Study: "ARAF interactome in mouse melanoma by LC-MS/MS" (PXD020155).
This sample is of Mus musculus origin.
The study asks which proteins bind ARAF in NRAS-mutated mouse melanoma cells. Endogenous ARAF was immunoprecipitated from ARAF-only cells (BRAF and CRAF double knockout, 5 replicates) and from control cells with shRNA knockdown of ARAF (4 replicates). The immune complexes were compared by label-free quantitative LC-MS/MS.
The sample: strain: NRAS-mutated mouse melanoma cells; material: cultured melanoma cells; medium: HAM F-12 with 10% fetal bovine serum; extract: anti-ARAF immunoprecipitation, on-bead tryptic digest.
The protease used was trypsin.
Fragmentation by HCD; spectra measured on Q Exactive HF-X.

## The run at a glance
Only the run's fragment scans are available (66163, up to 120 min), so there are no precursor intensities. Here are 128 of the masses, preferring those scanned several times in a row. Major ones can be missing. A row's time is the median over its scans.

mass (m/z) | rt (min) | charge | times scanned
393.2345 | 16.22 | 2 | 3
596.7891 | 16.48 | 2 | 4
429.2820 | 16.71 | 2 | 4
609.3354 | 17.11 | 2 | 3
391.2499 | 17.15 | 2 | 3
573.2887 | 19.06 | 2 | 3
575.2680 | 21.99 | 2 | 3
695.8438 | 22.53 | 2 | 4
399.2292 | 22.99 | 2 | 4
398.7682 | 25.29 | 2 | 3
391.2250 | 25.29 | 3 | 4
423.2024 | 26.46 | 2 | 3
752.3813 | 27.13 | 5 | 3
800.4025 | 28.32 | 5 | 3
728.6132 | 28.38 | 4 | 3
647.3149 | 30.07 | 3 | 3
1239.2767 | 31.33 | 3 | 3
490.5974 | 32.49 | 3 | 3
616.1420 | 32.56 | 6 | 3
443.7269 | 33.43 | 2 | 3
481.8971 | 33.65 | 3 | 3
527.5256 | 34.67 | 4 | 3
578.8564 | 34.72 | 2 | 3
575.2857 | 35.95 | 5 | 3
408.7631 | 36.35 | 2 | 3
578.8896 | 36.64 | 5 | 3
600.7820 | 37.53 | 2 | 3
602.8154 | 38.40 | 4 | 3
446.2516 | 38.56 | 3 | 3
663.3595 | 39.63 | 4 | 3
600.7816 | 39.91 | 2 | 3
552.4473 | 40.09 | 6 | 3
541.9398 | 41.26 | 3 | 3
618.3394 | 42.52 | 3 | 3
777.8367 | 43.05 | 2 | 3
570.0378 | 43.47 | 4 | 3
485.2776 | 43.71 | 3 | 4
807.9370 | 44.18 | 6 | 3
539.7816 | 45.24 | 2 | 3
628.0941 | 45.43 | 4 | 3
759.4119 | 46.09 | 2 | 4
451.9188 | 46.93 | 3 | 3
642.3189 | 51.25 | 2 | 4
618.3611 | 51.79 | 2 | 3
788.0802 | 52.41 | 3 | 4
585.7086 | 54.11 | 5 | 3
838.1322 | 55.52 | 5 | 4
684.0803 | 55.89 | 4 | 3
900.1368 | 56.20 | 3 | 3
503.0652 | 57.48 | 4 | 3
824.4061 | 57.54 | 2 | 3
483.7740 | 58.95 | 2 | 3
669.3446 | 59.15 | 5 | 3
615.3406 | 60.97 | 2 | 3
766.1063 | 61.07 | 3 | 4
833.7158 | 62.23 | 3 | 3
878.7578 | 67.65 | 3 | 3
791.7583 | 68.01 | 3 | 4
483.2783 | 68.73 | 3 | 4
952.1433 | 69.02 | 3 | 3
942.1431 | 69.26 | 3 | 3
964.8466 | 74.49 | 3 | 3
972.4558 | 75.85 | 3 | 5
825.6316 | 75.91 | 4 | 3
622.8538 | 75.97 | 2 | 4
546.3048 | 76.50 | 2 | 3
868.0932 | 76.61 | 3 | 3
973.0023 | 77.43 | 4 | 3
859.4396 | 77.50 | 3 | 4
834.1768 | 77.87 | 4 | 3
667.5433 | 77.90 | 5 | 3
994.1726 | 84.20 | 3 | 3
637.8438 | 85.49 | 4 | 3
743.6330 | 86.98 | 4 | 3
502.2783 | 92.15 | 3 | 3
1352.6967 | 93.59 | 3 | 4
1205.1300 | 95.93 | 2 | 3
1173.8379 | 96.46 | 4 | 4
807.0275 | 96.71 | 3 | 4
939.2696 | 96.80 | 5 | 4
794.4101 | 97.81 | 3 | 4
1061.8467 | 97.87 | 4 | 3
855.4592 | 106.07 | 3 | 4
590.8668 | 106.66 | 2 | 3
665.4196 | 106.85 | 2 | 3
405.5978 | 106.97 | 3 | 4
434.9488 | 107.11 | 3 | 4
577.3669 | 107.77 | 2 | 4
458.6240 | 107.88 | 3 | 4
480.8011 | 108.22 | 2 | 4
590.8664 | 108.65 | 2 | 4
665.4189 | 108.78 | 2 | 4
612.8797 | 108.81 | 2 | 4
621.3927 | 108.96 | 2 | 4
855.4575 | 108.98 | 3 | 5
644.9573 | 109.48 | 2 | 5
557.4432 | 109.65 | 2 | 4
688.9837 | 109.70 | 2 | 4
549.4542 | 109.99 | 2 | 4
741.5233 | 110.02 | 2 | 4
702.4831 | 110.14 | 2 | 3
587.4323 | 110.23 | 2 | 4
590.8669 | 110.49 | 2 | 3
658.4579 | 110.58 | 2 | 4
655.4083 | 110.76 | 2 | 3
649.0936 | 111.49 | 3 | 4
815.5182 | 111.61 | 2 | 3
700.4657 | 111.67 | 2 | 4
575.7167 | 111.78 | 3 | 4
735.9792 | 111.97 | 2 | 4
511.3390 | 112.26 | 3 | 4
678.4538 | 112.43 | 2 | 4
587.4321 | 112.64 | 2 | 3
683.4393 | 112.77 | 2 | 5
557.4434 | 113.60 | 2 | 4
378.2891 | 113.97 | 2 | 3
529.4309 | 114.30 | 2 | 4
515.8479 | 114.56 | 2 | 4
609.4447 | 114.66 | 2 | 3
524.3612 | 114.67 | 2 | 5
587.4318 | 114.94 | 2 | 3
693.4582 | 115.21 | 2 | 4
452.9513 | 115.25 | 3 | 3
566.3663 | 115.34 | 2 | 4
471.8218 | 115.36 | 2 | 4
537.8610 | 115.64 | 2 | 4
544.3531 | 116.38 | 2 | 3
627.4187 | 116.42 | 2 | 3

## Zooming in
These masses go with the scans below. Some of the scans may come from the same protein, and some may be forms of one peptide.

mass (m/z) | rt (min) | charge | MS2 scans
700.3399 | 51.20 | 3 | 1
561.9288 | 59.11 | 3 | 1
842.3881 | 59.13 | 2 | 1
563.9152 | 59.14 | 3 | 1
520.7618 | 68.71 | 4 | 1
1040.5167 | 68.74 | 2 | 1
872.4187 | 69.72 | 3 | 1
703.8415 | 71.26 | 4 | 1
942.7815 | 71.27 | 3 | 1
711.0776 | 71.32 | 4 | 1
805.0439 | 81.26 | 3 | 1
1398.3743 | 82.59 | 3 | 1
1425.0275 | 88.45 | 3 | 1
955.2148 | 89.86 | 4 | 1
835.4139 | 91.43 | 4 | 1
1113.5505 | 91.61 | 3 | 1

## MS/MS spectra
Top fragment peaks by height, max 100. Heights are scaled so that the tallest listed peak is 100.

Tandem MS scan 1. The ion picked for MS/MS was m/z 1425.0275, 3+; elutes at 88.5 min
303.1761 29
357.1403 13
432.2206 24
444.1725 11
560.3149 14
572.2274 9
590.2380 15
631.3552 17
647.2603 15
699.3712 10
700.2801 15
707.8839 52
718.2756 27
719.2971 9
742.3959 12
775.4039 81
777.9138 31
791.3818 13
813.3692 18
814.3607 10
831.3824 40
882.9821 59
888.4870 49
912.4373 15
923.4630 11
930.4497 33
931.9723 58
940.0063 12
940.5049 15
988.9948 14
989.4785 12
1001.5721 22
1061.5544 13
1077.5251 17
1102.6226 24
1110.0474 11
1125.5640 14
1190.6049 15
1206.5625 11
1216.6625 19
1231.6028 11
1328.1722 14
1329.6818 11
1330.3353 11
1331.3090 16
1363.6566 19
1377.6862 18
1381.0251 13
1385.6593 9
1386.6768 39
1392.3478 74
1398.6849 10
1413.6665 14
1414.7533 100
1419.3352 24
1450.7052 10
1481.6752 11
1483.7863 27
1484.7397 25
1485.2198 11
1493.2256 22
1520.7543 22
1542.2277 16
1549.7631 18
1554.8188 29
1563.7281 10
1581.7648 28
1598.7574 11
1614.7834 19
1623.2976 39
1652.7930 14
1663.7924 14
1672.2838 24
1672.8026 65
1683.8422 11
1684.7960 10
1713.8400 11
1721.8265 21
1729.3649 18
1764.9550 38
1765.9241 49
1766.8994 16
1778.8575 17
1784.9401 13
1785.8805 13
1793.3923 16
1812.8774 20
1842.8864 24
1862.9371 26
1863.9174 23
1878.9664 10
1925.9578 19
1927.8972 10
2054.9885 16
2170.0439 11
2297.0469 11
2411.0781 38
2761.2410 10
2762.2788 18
Possible peptides:
1. ADTSSQGALVFLSKDYEIENQNPLAS[Phospho]PTNTLLGSAKEQR, 0.99
Protein: FMR1-interacting protein NUFIP2 (Nufip2, Q5F2E7)
Labelled peaks: 1414.7533 (y13); 775.4039 (y7); 1392.3478 (precursor-H3PO4+++); 882.9821 (y17-H3PO4++); 931.9723 (y17++); 707.8839 (y13++); 888.4870 (y8); 831.3824 (b9); 1623.2976 (y29-H3PO4++); 1764.9550 (y17-H3PO4); 930.4497 (b10); 777.9138 (y15-H3PO4++); 1554.8188 (y15-H3PO4); 303.1761 (y2); 1581.7648 (y14); 1483.7863 (y14-H3PO4); 1862.9371 (y17); 1419.3352 (precursor-NH3+++); 432.2206 (y3); 1672.2838 (y29++); 1102.6226 (y10); 1493.2256 (y27-H3PO4++); 1001.5721 (y9); 1520.7543 (b15); 1721.8265 (y30++); 1812.8774 (b17); 1925.9578 (b18); 1216.6625 (y11); 813.3692 (b9-H2O); 1549.7631 (y28-H3PO4++); 1729.3649 (b33-H3PO4++); 1077.5251 (b11); 631.3552 (y5); 2054.9885 (b19); 1542.2277 (y27++); 700.2801 (b8-H2O); 940.5049 (y18-H3PO4++ M+1); 912.4373 (b10-H2O); 590.2380 (b6); 647.2603 (b7); 1190.6049 (b12); 1652.7930 (y15); 1663.7924 (y29-NH3++); 560.3149 (y4); 1125.5640 (y21-H3PO4++); 988.9948 (y18++); 1328.1722 (y24-H3PO4++); 357.1403 (b4-H2O); 791.3818 (y14++); 940.0063 (y18-H3PO4++); 742.3959 (y14-H3PO4++); 1683.8422 (b16); 444.1725 (b5-H2O); 923.4630 (y17-NH3++); 1110.0474 (y20++); 1598.7574 (y28++); 699.3712 (y13-NH3++); 1563.7281 (y14-H2O); 1684.7960 (b31-NH3++); 814.3607 (b9-NH3); 572.2274 (b6-H2O)

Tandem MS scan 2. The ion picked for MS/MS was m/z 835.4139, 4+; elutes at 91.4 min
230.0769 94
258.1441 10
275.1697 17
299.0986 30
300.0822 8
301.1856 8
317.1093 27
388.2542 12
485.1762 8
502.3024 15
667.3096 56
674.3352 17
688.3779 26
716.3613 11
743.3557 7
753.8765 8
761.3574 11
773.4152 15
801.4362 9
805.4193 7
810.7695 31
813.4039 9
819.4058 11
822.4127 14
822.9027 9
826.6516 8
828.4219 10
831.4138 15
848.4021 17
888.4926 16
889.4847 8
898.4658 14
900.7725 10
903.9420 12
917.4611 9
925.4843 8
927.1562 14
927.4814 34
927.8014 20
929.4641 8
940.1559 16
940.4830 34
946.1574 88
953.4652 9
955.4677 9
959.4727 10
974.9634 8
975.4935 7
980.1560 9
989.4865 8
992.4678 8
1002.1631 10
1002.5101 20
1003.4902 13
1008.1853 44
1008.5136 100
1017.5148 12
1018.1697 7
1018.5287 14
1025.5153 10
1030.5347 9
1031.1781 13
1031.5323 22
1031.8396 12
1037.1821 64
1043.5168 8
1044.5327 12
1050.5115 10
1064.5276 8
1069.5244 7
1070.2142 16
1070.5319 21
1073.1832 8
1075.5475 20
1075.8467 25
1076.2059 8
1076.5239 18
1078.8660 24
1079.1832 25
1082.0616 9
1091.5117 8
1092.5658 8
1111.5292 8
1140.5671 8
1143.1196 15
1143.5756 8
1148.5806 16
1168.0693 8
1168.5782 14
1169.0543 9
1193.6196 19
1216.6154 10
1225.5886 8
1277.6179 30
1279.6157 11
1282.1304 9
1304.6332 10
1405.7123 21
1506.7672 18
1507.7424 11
Possible peptides:
1. NDSWGSFDLRAAIVYHTKEMESIWNLQK, 0.99
Protein: FMR1-interacting protein NUFIP2 (Nufip2, Q5F2E7)
Labelled peaks: 1008.5136 (y25+++ M+1); 230.0769 (b2); 946.1574 (y24+++); 1037.1821 (y26+++); 1008.1853 (y25+++); 810.7695 (y20+++); 1277.6179 (y10); 299.0986 (b3-H2O); 317.1093 (b3); 688.3779 (y5); 1405.7123 (y11); 1075.5475 (y27+++); 1506.7672 (y12); 848.4021 (b15++); 275.1697 (y2); 1148.5806 (y9); 888.4926 (y7); 502.3024 (y4); 927.1562 (y23+++); 822.4127 (y13++); 903.9420 (y14++); 388.2542 (y3); 258.1441 (y2-NH3); 813.4039 (y13-H2O++); 953.4652 (y15++); 753.8765 (y12++); 300.0822 (b3-NH3); 485.1762 (b4-H2O)

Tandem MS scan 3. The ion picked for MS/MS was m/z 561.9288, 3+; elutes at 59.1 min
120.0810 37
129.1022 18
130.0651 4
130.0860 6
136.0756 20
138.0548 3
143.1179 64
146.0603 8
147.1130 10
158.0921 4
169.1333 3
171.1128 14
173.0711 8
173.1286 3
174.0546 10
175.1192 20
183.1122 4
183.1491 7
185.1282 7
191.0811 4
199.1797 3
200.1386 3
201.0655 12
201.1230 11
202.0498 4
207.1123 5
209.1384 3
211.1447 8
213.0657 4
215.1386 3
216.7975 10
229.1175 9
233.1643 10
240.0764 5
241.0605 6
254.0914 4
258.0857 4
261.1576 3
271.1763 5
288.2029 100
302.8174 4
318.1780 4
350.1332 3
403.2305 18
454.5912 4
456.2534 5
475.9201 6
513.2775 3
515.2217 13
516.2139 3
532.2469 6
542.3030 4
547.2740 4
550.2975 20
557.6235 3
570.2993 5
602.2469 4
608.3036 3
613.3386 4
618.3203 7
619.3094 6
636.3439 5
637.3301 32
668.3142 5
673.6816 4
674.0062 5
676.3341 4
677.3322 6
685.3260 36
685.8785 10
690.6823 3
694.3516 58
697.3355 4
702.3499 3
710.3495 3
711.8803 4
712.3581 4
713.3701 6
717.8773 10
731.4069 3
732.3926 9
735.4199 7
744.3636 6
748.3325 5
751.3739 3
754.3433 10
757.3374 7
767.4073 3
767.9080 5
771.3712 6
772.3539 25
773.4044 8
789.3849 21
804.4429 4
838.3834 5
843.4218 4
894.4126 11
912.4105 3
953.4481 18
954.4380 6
Possible peptides:
1. GLERNDSW[Dioxidation]GSFDLR, 0.90
Protein: FMR1-interacting protein NUFIP2 (Nufip2, Q5F2E7)
Labelled peaks: 288.2029 (y2); 143.1179 (a2); 694.3516 (y6); 120.0810 (imm F); 685.3260 (b6); 637.3301 (y5); 772.3539 (b7); 175.1192 (y1); 550.2975 (y4); 403.2305 (y3); 171.1128 (b2); 515.2217 (b9-H2O++); 201.1230 (int. DL-CO); 894.4126 (y7-H2O); 754.3433 (b7-H2O); 229.1175 (int. DL); 757.3374 (y12++); 744.3636 (a7); 456.2534 (b4); 271.1763 (y2-NH3); 748.3325 (y12-H2O++); 570.2993 (b5); 542.3030 (a5); 158.0921 (y1-NH3); 350.1332 (int. SFD); 513.2775 (int. LERN)

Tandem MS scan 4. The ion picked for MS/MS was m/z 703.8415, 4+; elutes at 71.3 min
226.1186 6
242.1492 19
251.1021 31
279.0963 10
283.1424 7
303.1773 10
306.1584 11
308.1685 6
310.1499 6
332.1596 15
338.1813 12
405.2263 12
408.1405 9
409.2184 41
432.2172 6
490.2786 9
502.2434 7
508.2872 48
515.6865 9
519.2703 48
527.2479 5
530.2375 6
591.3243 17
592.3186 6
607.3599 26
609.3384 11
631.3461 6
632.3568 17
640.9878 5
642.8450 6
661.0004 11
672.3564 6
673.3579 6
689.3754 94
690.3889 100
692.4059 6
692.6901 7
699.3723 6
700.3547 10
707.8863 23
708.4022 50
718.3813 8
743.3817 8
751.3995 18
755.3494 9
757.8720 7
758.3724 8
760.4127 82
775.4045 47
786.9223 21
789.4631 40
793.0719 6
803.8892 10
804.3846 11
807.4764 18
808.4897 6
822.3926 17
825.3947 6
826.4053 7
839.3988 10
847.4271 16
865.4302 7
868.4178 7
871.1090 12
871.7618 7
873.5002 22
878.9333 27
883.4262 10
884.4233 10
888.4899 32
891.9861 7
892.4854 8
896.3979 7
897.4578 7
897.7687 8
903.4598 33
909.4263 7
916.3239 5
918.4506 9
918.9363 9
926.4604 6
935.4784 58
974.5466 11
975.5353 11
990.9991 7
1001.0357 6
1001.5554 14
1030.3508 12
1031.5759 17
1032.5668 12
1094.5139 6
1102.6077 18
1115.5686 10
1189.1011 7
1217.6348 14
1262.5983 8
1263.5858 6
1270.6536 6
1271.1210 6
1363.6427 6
Relative to scan 1, this peptide measures about 1460.72 Da lighter. Recurring here: scan 1's y2, y3, y5, y7, y8, y9, y10 and y13++.
Possible peptides:
1. DYEIENQNPLASPTNTLLGSAKEQR, carrying an aluminium ion in place of three protons (+23.958 Da) at an undetermined site, 0.90
Protein: FMR1-interacting protein NUFIP2 (Nufip2, Q5F2E7)
Labelled peaks: 775.4045 (y7); 888.4899 (y8); 251.1021 (a2); 707.8863 (y13++); 786.9223 (y15++); 1102.6077 (y10); 751.3995 (y14++); 1001.5554 (y9); 1030.3508 (b8); 303.1773 (y2); 279.0963 (b2); 408.1405 (b3); 758.3724 (y7-NH3); 718.3813 (y6); 892.4854 (y17++ M+1); 891.9861 (y17++); 432.2172 (y3); 699.3723 (y13-NH3++); 631.3461 (y5); 916.3239 (b7)

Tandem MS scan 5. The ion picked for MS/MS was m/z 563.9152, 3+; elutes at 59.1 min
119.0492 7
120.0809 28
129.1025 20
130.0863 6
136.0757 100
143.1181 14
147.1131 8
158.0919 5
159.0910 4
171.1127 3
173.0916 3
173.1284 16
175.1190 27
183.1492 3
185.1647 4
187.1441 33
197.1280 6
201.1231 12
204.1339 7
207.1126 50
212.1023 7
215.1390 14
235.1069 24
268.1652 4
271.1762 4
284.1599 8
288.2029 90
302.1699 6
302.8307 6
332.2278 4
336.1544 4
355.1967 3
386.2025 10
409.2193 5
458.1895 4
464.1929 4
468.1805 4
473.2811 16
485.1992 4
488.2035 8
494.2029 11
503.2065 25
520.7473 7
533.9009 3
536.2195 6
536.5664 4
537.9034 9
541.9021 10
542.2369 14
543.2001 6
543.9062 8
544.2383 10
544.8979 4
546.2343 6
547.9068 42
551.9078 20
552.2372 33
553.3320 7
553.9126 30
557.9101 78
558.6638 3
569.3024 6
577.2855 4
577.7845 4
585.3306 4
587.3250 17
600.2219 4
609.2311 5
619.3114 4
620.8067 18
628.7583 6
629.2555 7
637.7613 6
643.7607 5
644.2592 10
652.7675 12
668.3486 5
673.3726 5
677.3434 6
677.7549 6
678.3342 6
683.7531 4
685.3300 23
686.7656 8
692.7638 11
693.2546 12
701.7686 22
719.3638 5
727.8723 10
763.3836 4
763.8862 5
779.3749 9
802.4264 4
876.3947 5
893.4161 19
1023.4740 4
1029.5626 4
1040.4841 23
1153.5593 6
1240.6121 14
Possible peptides: unassigned

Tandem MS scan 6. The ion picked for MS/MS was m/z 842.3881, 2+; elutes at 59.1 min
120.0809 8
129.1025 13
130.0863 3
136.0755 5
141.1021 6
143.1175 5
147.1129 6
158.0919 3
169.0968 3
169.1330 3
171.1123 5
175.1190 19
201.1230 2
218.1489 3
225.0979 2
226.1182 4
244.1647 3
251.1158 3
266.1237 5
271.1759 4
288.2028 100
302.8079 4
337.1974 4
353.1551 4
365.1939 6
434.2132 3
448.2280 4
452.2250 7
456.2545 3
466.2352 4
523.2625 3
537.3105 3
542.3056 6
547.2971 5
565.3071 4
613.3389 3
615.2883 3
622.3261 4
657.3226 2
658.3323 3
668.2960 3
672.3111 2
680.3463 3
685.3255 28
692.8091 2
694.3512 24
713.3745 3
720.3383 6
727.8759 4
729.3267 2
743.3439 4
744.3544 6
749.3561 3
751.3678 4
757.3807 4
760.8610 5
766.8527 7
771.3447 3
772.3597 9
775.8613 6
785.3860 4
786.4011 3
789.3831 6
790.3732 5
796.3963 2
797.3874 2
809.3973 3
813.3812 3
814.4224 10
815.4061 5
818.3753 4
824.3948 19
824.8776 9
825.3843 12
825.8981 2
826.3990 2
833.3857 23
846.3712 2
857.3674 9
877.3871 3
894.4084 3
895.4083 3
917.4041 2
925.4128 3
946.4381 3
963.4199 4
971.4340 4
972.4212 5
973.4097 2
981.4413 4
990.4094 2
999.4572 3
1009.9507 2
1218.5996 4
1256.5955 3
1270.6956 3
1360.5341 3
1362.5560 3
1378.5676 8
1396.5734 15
Same neutral mass as scan 3, in a different charge state and at about the same time. Recurring here: that scan's b2, b4, b6, b7, y1, y2 and y6.
Possible peptides:
1. GLERNDSW[Dioxidation]GSFDLR, 0.90
Protein: FMR1-interacting protein NUFIP2 (Nufip2, Q5F2E7)
Labelled peaks: 288.2028 (y2); 685.3255 (b6); 694.3512 (y6); 833.3857 (precursor-H2O++); 175.1190 (y1); 1396.5734 (b12); 772.3597 (b7); 1378.5676 (b12-H2O); 120.0809 (imm F); 143.1175 (a2); 972.4212 (b8-H2O); 171.1123 (b2); 271.1759 (y2-NH3); 981.4413 (y8-H2O); 668.2960 (b6-NH3); 999.4572 (y8); 895.4083 (y7-H2O M+1); 456.2545 (b4); 894.4084 (y7-H2O); 158.0919 (y1-NH3); 973.4097 (b8-NH3); 692.8091 (y11++)

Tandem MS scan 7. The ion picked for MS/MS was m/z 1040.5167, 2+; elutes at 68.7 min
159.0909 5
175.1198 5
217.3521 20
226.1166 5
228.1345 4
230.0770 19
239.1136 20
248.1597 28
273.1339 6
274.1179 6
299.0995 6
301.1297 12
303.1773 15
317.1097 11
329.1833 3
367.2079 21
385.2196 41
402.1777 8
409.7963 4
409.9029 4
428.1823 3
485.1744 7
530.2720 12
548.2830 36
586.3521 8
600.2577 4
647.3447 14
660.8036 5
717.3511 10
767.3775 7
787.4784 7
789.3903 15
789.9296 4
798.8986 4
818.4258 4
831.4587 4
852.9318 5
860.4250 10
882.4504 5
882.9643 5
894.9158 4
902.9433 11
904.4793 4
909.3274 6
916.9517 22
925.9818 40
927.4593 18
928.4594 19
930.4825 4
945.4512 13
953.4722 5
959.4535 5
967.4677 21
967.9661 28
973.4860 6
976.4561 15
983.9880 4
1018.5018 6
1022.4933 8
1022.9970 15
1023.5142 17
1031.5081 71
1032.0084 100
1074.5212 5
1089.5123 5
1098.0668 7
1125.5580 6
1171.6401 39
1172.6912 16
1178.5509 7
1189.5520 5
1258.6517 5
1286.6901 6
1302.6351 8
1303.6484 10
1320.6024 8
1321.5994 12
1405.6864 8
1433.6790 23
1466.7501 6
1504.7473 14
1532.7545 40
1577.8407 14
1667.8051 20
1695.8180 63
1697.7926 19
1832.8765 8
Relative to scan 2, this peptide measures about 1258.61 Da lighter. The peaks in common include scan 2's b2 and b3. Moved by the same mass: that scan's y12 to 248.1597 (y2 here).
Possible peptides:
1. NDSWGSFDLRAAIVYHTK, 0.99
Protein: FMR1-interacting protein NUFIP2 (Nufip2, Q5F2E7)
Labelled peaks: 1032.0084 (precursor-NH3++); 1031.5081 (precursor-H2O++); 1695.8180 (b15); 385.2196 (y3); 925.9818 (y16++); 1532.7545 (b14); 548.2830 (y4); 967.9661 (b17++ M+1); 248.1597 (y2); 1433.6790 (b13); 916.9517 (b16++); 967.4677 (b17++); 367.2079 (y3-H2O); 239.1136 (int. HT); 230.0770 (b2); 1504.7473 (a14); 1577.8407 (y14); 647.3447 (y5); 530.2720 (y4-H2O); 301.1297 (int. YH); 1321.5994 (b12 M+1); 317.1097 (b3); 717.3511 (b13++); 586.3521 (y10++); 1320.6024 (b12); 1405.6864 (a13); 402.1777 (int. YHT); 1832.8765 (b16); 485.1744 (b4-H2O); 299.0995 (b3-H2O); 909.3274 (b8); 273.1339 (int. YH-CO); 274.1179 (int. SW); 660.8036 (b12++); 159.0909 (imm W)

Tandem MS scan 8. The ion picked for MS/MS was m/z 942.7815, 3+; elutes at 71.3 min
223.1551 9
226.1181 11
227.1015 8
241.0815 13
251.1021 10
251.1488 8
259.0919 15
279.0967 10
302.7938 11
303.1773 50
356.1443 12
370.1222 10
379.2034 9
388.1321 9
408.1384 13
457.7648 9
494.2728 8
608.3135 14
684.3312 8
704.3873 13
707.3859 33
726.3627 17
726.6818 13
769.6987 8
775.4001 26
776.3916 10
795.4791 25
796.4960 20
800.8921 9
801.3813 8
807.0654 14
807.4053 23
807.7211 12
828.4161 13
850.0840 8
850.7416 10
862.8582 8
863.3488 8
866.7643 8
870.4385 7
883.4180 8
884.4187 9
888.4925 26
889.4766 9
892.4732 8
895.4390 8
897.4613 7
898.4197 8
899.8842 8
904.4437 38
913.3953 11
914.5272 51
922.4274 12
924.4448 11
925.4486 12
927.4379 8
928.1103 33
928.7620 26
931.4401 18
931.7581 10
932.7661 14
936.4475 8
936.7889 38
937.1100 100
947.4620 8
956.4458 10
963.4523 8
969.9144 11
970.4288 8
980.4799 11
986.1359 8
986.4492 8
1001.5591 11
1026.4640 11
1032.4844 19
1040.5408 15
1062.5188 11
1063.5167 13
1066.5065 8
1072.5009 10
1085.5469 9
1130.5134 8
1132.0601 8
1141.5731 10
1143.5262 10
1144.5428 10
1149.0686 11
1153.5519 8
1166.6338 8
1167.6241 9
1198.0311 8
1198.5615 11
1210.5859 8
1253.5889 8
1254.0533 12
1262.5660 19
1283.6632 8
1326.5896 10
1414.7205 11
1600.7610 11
Possible peptides:
1. DYEIENQNPLASPTNTLLGSAKEQR plus a potassium ion in place of a proton (+37.956 Da), site not determined, 0.40
2. anything else, 0.60
Protein: FMR1-interacting protein NUFIP2 (Nufip2, Q5F2E7), if the peptide is right
Labelled peaks: 937.1100 (precursor-NH3+++); 303.1773 (y2); 936.7889 (precursor-H2O+++); 888.4925 (y8); 775.4001 (y7); 807.4053 (y22+++ M+1); 1262.5660 (b23++); 807.0654 (y22+++); 408.1384 (b3); 1254.0533 (b23-NH3++); 1001.5591 (y9); 279.0967 (b2); 1144.5428 (y21-H2O++); 251.1021 (a2); 1326.5896 (b24++); 379.2034 (y7-H2O++); 850.0840 (y23+++); 1153.5519 (y21++); 1198.0311 (b22++); 1253.5889 (b23-H2O++)

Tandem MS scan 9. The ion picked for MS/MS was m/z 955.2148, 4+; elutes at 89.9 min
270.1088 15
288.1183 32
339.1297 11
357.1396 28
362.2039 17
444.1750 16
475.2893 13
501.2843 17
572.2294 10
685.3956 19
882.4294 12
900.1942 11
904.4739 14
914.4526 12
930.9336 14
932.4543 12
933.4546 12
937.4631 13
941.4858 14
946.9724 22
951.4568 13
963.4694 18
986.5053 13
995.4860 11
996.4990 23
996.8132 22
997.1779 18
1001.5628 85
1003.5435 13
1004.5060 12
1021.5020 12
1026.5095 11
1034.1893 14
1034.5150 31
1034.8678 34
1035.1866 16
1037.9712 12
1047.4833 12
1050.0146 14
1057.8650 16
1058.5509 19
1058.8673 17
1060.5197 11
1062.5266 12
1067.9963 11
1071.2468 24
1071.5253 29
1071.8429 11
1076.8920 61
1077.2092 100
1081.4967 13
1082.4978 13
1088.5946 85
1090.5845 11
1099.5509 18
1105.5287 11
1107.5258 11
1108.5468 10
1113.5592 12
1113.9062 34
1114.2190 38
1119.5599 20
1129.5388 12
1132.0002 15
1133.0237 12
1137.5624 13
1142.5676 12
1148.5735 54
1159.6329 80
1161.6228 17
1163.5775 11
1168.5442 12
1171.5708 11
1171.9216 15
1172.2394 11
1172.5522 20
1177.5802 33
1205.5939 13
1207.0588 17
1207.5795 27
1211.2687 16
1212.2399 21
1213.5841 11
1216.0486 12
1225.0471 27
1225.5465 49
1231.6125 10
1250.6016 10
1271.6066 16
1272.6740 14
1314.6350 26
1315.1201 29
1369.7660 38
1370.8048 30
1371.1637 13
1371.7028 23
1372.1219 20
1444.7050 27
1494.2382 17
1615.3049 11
Compared with scan 1, this peptide measures about 455.23 Da lighter. Shifted by that mass, divided by the ion's charge: scan 1's y27++ to 1314.6350 (y24++ here), y28++ to 1371.1637 (y25++ here), y30++ to 1494.2382 (y27++ here).
Possible peptides:
1. ADTSSQGALVFLSKDYEIENQNPLASPTNTLLGSAK, carrying a calcium ion in place of two protons (+37.947 Da) at an undetermined site, 0.90
Protein: FMR1-interacting protein NUFIP2 (Nufip2, Q5F2E7)
Labelled peaks: 1088.5946 (y11); 1001.5628 (y10); 1159.6329 (y12); 1076.8920 (y30+++); 1148.5735 (y32+++); 1225.5465 (b22++ M+1); 1369.7660 (y14); 1177.5802 (y33+++); 288.1183 (b3); 1034.5150 (y28+++ M+1); 357.1396 (b4-H2O); 1225.0471 (b22++); 1444.7050 (y26++); 1314.6350 (y24++); 996.4990 (y27+++); 946.9724 (y18++); 1119.5599 (y31+++); 685.3956 (y14++); 963.4694 (b18++); 1207.0588 (y22++); 1494.2382 (y27++); 501.2843 (y10++); 362.2039 (y4); 444.1750 (b5-H2O); 1057.8650 (y29+++); 1211.2687 (y34+++); 270.1088 (b3-H2O); 1034.1893 (y28+++); 475.2893 (y5); 937.4631 (y35++++); 1371.1637 (y25++); 914.4526 (y25+++); 1037.9712 (b19-H2O++); 1216.0486 (b22-H2O++); 572.2294 (b6-H2O)

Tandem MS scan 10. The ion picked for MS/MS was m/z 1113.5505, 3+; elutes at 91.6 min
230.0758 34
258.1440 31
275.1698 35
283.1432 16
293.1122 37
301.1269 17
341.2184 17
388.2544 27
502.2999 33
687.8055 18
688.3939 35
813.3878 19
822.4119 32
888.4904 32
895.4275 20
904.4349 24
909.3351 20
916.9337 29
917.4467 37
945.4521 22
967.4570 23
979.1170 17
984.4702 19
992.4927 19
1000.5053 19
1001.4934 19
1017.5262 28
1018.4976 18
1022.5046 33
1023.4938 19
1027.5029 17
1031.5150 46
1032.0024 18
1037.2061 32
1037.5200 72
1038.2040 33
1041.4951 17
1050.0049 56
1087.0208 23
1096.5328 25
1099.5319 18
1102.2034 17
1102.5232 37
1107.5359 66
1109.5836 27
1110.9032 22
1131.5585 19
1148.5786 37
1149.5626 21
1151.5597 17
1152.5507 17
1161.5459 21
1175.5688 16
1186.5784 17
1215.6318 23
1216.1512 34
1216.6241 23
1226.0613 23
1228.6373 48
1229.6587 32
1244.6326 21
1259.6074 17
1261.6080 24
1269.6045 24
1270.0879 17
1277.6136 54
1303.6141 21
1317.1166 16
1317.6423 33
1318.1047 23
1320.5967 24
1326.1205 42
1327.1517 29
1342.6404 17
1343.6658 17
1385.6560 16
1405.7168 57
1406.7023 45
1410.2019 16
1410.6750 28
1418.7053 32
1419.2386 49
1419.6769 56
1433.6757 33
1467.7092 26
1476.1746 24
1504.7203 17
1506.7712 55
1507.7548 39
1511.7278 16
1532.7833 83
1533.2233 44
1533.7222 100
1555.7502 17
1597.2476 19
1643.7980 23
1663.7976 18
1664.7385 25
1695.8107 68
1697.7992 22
The same neutral mass as scan 2, in a different charge state and at about the same time. Shared peaks include that scan's y3, y4, y7, y9, y10, y11, y12 and y13++.
Possible peptides:
1. NDSWGSFDLRAAIVYHTKEMESIWNLQK, 0.99
Protein: FMR1-interacting protein NUFIP2 (Nufip2, Q5F2E7)
Labelled peaks: 1695.8107 (b15); 1107.5359 (precursor-H2O+++); 1405.7168 (y11); 1506.7712 (y12); 1277.6136 (y10); 1031.5150 (b18++); 1326.1205 (b23++); 1148.5786 (y9); 275.1698 (y2); 230.0758 (b2); 1022.5046 (b18-H2O++); 1317.6423 (b23-NH3++); 1433.6757 (b13); 502.2999 (y4); 888.4904 (y7); 1418.7053 (y24++); 822.4119 (y13++); 258.1440 (y2-NH3); 916.9337 (b16++); 1017.5262 (y8); 1410.6750 (b24-NH3++); 388.2544 (y3); 1269.6045 (b22++); 1320.5967 (b12); 1476.1746 (b25++); 1087.0208 (b19-H2O++); 1643.7980 (y13); 1215.6318 (y20++); 1226.0613 (b21++); 967.4570 (b17++); 1161.5459 (b20++); 895.4275 (y14-NH3++); 909.3351 (b8); 1000.5053 (y8-NH3); 1001.4934 (y16-NH3++); 1131.5585 (y9-NH3); 1152.5507 (b20-H2O++); 301.1269 (int. YH); 1259.6074 (y10-H2O); 1317.1166 (b23-H2O++); 1410.2019 (y24-NH3++)

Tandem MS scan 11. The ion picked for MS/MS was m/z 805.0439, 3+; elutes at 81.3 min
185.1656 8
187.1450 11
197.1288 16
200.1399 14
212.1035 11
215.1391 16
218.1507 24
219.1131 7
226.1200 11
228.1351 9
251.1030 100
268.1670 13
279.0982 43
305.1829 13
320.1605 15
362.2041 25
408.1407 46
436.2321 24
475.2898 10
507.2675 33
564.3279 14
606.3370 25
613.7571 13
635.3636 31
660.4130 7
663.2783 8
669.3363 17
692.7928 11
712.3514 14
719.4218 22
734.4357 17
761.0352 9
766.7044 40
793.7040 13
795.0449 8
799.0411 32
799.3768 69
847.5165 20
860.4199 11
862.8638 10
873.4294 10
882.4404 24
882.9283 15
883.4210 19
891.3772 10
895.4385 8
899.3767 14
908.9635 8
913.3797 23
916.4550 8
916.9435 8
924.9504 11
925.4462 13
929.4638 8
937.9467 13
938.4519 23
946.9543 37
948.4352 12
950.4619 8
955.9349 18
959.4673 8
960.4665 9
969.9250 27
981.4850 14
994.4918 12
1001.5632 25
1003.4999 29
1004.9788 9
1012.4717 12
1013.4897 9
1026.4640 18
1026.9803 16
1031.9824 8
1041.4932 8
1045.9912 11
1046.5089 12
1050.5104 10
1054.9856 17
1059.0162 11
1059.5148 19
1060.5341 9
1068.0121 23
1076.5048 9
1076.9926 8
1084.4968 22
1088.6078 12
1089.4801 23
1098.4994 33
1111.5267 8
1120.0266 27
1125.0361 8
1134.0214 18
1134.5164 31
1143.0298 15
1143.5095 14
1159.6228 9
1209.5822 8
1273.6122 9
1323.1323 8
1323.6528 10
Possible peptides:
1. DYEIENQNPLASPTNTLLGSAK + a calcium ion in place of two protons (+37.947 Da) (site open), 0.40
2. anything else, 0.60
Protein: FMR1-interacting protein NUFIP2 (Nufip2, Q5F2E7), if the peptide is right
Labelled peaks: 251.1030 (a2); 799.3768 (precursor-NH3+++); 408.1407 (b3); 279.0982 (b2); 766.7044 (y21+++); 946.9543 (y18++); 799.0411 (precursor-H2O+++); 1003.4999 (y19++); 362.2041 (y4); 1001.5632 (y10); 218.1507 (y2); 1068.0121 (y20++); 938.4519 (y18-NH3++); 1059.5148 (y20-NH3++); 669.3363 (y19+++); 200.1399 (y2-H2O); 712.3514 (y20+++); 305.1829 (y3); 937.9467 (y18-H2O++); 994.4918 (y19-H2O++); 1088.6078 (y11); 1059.0162 (y20-H2O++); 475.2898 (y5); 1159.6228 (y12)

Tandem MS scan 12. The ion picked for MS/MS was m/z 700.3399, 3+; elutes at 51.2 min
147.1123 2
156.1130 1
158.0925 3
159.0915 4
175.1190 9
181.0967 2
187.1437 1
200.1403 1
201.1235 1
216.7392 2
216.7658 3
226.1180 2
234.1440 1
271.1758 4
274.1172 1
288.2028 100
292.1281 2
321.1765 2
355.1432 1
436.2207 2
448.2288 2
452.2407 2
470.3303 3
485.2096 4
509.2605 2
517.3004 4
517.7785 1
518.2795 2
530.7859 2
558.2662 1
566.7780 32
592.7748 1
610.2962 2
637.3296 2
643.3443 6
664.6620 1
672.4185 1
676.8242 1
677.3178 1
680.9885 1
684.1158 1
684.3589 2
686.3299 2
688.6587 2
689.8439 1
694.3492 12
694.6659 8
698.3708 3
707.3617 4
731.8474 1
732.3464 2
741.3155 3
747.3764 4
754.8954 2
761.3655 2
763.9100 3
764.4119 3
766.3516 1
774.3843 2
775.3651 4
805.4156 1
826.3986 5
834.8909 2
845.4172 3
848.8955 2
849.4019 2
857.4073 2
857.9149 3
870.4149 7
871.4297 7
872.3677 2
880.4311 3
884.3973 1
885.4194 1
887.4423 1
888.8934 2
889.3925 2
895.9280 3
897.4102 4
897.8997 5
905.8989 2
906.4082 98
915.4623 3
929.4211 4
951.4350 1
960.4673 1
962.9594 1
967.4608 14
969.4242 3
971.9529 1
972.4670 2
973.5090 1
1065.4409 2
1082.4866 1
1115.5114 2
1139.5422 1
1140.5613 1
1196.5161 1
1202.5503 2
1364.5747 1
Against scan 3, this peptide measures about 415.23 Da heavier. Recurring here: that scan's y1, y2, y5 and y6.
Possible peptides:
1. YQRGLERNDSWGSFDLR, 0.99
Protein: FMR1-interacting protein NUFIP2 (Nufip2, Q5F2E7)
Labelled peaks: 288.2028 (y2); 906.4082 (b15++); 566.7780 (b9++); 967.4608 (y8); 694.3492 (y6); 175.1190 (y1); 694.6659 (precursor-NH3+++); 897.8997 (b15-NH3++); 826.3986 (y14++); 747.3764 (b6); 271.1758 (y2-NH3); 159.0915 (imm W); 897.4102 (b15-H2O++); 775.3651 (b13++); 880.4311 (y7); 158.0925 (y1-NH3); 895.9280 (y15-NH3++); 448.2288 (b3); 1202.5503 (b10-NH3); 610.2962 (b10++); 452.2407 (b7++); 849.4019 (b14++ M+1); 292.1281 (b2); 637.3296 (y5); 1115.5114 (b9-NH3); 732.3464 (y12-H2O++); 509.2605 (b8++); 848.8955 (b14++); 677.3178 (y6-NH3); 962.9594 (b16++); 676.8242 (y11++); 558.2662 (b9-NH3++); 1196.5161 (y10); 731.8474 (b12++); 766.3516 (b13-H2O++); 1082.4866 (y9); 274.1172 (b2-H2O)

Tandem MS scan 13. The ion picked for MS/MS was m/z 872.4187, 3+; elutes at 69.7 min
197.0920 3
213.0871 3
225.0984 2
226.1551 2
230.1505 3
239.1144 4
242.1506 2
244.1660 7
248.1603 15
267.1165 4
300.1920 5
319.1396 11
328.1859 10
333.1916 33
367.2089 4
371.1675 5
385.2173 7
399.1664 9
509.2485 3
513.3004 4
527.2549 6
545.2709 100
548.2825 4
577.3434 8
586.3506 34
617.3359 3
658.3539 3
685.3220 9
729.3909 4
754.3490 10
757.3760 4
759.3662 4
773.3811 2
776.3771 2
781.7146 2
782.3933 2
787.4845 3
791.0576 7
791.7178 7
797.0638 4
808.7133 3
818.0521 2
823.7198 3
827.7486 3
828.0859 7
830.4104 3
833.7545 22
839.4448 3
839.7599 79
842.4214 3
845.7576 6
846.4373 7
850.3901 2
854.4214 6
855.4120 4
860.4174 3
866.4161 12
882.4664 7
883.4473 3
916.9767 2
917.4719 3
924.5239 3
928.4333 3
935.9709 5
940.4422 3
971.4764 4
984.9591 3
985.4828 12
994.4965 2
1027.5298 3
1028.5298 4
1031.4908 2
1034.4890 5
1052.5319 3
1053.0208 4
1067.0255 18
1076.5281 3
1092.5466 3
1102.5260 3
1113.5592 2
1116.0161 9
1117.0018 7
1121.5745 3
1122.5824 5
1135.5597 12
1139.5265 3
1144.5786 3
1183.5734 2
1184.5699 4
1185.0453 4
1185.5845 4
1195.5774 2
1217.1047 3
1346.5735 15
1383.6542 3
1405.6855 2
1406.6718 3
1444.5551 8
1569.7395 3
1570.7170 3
Against scan 7, this peptide measures about 535.22 Da heavier. Shared peaks include that scan's y2, y3, y4 and y10++. Shifted by that mass, divided by the ion's charge: scan 7's b8 to 1444.5551 (b12 here), b13++ to 984.9591 (b17++ here).
Possible peptides:
1. GLERNDS[Phospho]WGSFDLRAAIVYHTK, 0.90
Protein: FMR1-interacting protein NUFIP2 (Nufip2, Q5F2E7)
Labelled peaks: 839.7599 (precursor-H3PO4+++); 586.3506 (y10++); 1067.0255 (b19-H3PO4++); 1346.5735 (b12-H3PO4); 248.1603 (y2); 866.4161 (precursor-H2O+++); 1135.5597 (b20-H3PO4++); 754.3490 (b7-H3PO4); 685.3220 (b6); 1116.0161 (b19++); 1444.5551 (b12); 577.3434 (y10-H2O++); 385.2173 (y3); 882.4664 (y15++); 1034.4890 (b18++); 935.9709 (b17-H3PO4++); 548.2825 (y4); 239.1144 (int. HT); 367.2089 (y3-H2O); 984.9591 (b17++); 917.4719 (y16-H3PO4++ M+1); 230.1505 (y2-H2O); 916.9767 (y16-H3PO4++)

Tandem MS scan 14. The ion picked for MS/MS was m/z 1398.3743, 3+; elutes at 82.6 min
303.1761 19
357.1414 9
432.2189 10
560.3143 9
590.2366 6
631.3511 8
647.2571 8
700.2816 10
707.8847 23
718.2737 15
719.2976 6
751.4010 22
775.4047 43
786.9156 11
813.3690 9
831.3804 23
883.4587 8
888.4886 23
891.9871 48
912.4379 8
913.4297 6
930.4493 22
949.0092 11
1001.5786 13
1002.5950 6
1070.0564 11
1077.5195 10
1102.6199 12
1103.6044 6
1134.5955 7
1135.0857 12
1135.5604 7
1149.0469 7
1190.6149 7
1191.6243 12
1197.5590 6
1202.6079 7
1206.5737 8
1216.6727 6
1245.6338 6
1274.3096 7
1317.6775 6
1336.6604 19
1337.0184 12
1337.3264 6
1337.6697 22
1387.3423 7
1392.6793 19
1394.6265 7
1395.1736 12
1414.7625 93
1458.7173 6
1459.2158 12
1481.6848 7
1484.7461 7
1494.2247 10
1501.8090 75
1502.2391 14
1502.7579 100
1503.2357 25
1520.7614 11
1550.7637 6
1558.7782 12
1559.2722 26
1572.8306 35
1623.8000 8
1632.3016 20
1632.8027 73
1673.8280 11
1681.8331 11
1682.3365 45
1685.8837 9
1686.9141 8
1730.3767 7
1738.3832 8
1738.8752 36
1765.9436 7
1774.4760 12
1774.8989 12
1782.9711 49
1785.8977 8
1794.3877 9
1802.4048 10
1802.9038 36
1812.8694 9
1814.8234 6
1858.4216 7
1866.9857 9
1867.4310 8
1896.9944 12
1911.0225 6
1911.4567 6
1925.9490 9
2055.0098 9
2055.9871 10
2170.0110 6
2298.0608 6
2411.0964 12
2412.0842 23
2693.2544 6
Against scan 1, the neutral mass is about 79.96 Da lighter. The peaks in common include that scan's y5, y7, y8, y9, y10, y11, y13 and y13++. Moved by the same mass, divided by the ion's charge: that scan's y14 to 1501.8090, y14++ to 751.4010, y15 to 1572.8306, y17 to 1782.9711, y17++ to 891.9871.
Possible peptides:
1. ADTSSQGALVFLSKDYEIENQNPLASPTNTLLGSAKEQR, 0.99
Protein: FMR1-interacting protein NUFIP2 (Nufip2, Q5F2E7)
Labelled peaks: 1502.7579 (b15-H2O); 1414.7625 (y13); 1501.8090 (y14); 1632.8027 (y29++ M+1); 1782.9711 (y17); 891.9871 (y17++); 775.4047 (y7); 1802.9038 (y33++ M+1); 1572.8306 (y15); 1559.2722 (y28++ M+1); 888.4886 (y8); 2412.0842 (b22 M+1); 707.8847 (y13++); 831.3804 (b9); 1337.6697 (b25-H2O++); 751.4010 (y14++); 930.4493 (b10); 1632.3016 (y29++); 303.1761 (y2); 1392.6793 (precursor-NH3+++); 1502.2391 (y27++); 1001.5786 (y9); 1896.9944 (y18); 2411.0964 (b22); 1459.2158 (y26++ M+1); 1558.7782 (y28++); 1102.6199 (y10); 1070.0564 (y20++); 949.0092 (y18++); 1681.8331 (y30++); 786.9156 (y15++); 1520.7614 (b15); 1077.5195 (b11); 1802.4048 (y33++); 700.2816 (b8-H2O); 432.2189 (y3); 1812.8694 (b17); 357.1414 (b4-H2O); 560.3143 (y4); 2055.0098 (b19); 1925.9490 (b18); 813.3690 (b9-H2O); 631.3511 (y5); 912.4379 (b10-H2O); 1623.8000 (y29-NH3++); 1738.3832 (b33++); 647.2571 (b7); 883.4587 (y17-NH3++); 1134.5955 (y21++); 1190.6149 (b12); 1765.9436 (y17-NH3); 1149.0469 (b21++); 1484.7461 (y14-NH3); 1216.6727 (y11); 1458.7173 (y26++); 913.4297 (b10-NH3); 1197.5590 (b22-NH3++); 590.2366 (b6)

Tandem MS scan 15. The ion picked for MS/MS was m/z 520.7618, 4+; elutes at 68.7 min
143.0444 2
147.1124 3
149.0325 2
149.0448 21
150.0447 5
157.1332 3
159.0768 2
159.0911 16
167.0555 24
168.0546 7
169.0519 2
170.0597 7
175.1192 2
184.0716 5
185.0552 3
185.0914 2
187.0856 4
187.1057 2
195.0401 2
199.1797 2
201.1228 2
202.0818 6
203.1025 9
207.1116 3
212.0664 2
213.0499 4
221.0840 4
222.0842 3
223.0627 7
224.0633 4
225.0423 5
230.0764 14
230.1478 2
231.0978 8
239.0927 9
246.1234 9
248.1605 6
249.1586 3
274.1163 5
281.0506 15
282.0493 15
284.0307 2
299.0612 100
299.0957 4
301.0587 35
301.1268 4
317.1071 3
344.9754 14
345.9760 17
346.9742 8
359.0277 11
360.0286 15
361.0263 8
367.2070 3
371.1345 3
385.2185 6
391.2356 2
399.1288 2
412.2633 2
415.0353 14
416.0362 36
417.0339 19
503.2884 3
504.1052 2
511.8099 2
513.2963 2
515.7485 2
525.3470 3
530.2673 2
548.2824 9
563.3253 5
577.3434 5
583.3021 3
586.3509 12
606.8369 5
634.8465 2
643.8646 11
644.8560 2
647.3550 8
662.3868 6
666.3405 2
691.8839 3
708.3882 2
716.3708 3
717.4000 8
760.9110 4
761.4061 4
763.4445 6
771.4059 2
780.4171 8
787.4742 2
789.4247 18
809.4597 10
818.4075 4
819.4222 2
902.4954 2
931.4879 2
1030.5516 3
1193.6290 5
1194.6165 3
Same neutral mass as scan 7, in a different charge state and at about the same time. Shared peaks include that scan's b2, b3, y2, y3, y4, y5 and y10++.
Possible peptides:
1. NDSWGSFDLRAAIVYHTK, 0.99
Protein: FMR1-interacting protein NUFIP2 (Nufip2, Q5F2E7)
Labelled peaks: 789.4247 (y14++); 159.0911 (imm W); 230.0764 (b2); 586.3509 (y10++); 643.8646 (y11++); 548.2824 (y4); 780.4171 (y14-H2O++); 717.4000 (y12++); 647.3550 (y5); 202.0818 (a2); 385.2185 (y3); 248.1605 (y2); 577.3434 (y10-H2O++); 299.0957 (b3-H2O); 213.0499 (b2-NH3); 761.4061 (y13++ M+1); 760.9110 (y13++); 367.2070 (y3-H2O); 147.1124 (y1); 317.1071 (b3); 212.0664 (b2-H2O); 391.2356 (y10+++); 708.3882 (y12-H2O++); 412.2633 (int. LRAA); 230.1478 (y2-H2O); 530.2673 (y4-H2O)

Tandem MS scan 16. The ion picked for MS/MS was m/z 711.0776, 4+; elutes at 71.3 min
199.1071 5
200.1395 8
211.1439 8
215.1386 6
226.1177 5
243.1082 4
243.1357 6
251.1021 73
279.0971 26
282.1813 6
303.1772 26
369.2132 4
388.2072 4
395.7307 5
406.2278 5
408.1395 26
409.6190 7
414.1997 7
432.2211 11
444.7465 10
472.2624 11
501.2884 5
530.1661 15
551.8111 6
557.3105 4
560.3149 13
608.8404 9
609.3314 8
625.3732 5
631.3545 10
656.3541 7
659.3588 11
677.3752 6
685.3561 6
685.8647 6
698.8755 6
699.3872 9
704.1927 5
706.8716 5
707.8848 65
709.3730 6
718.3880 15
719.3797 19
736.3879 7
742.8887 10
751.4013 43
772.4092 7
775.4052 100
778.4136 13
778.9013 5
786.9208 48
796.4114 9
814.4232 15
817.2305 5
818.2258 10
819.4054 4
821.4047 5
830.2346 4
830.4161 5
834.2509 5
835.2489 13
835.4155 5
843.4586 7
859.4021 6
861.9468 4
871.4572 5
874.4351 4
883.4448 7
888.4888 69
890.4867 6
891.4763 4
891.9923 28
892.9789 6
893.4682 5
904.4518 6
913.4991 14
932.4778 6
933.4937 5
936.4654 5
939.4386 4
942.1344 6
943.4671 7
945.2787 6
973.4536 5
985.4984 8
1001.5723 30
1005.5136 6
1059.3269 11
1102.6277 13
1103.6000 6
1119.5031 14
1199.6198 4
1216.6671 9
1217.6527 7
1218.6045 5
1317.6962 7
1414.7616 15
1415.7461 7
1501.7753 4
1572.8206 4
Compared with scan 4, this peptide measures about 28.94 Da heavier. Recurring here: scan 4's y7, y8, y9, y10, y13++, y14++, y15++ and y17++. Shifted by that mass: that scan's b7 to 945.2787.
Possible peptides:
1. DYEIENQNPLASPTNTLLGSAKEQR with an iron(III) ion in place of three protons (+52.911 Da); the site is not settled, 0.90
Protein: FMR1-interacting protein NUFIP2 (Nufip2, Q5F2E7)
Labelled peaks: 775.4052 (y7); 251.1021 (a2); 888.4888 (y8); 707.8848 (y13++); 786.9208 (y15++); 751.4013 (y14++); 1001.5723 (y9); 891.9923 (y17++); 279.0971 (b2); 408.1395 (b3); 303.1772 (y2); 718.3880 (y6); 1414.7616 (y13); 778.4136 (y15-NH3++); 1102.6277 (y10); 560.3149 (y4); 659.3588 (y12++); 432.2211 (y3); 1059.3269 (b8); 472.2624 (y13+++); 444.7465 (y8++); 742.8887 (y14-NH3++); 631.3545 (y5); 1216.6671 (y11); 608.8404 (y11++); 200.1395 (int. AK); 211.1439 (int. PL); 414.1997 (int. PTNT); 1317.6962 (y12); 843.4586 (y16++); 282.1813 (int. PLA); 945.2787 (b7); 698.8755 (y13-H2O++); 551.8111 (y10++); 215.1386 (int. TL); 243.1357 (int. EI); 406.2278 (y11+++); 817.2305 (b6); 501.2884 (y9++); 871.4572 (y8-NH3); 199.1071 (int. PT); 388.2072 (y7++); 243.1082 (int. NQ); 1199.6198 (y11-NH3); 1572.8206 (y15); 1501.7753 (y14); 369.2132 (int. PLAS)

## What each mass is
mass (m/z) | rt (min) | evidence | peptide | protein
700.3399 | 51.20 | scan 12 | YQRGLERNDSWGSFDLR | Nufip2
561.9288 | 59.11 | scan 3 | GLERNDSW[Dioxidation]GSFDLR | Nufip2
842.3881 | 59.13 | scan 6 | GLERNDSW[Dioxidation]GSFDLR | Nufip2
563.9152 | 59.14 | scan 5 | unassigned | -
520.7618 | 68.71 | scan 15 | NDSWGSFDLRAAIVYHTK | Nufip2
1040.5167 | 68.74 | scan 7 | NDSWGSFDLRAAIVYHTK | Nufip2
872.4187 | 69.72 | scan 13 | GLERNDS[Phospho]WGSFDLRAAIVYHTK | Nufip2
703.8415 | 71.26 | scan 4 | DYEIENQNPLASPTNTLLGSAKEQR, carrying an aluminium ion in place of three protons (+23.958 Da) at an undetermined site | Nufip2
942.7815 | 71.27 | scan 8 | DYEIENQNPLASPTNTLLGSAKEQR and a potassium ion in place of a proton (+37.956 Da), position not fixed by the fragments (only a guess) | Nufip2, if the peptide is right
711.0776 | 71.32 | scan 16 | DYEIENQNPLASPTNTLLGSAKEQR with an iron(III) ion in place of three protons (+52.911 Da) (unlocalised) | Nufip2
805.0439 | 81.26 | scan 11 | DYEIENQNPLASPTNTLLGSAK with a calcium ion in place of two protons (+37.947 Da); the site is not settled (only a guess) | Nufip2, if the peptide is right
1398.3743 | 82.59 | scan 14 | ADTSSQGALVFLSKDYEIENQNPLASPTNTLLGSAKEQR | Nufip2
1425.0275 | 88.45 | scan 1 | ADTSSQGALVFLSKDYEIENQNPLAS[Phospho]PTNTLLGSAKEQR | Nufip2
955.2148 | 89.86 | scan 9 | ADTSSQGALVFLSKDYEIENQNPLASPTNTLLGSAK plus a calcium ion in place of two protons (+37.947 Da), site not determined | Nufip2
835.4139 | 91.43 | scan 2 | NDSWGSFDLRAAIVYHTKEMESIWNLQK | Nufip2
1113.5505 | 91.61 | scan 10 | NDSWGSFDLRAAIVYHTKEMESIWNLQK | Nufip2

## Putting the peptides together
- Scans 1, 2, 3, 4, 6, 7, 9, 10, 12, 13, 14, 15 and 16: 8 peptides of FMR1-interacting protein NUFIP2 (Nufip2, Q5F2E7). These scans cover residues 601-674 of its 692 residues. Scans 8 and 11 may belong here too.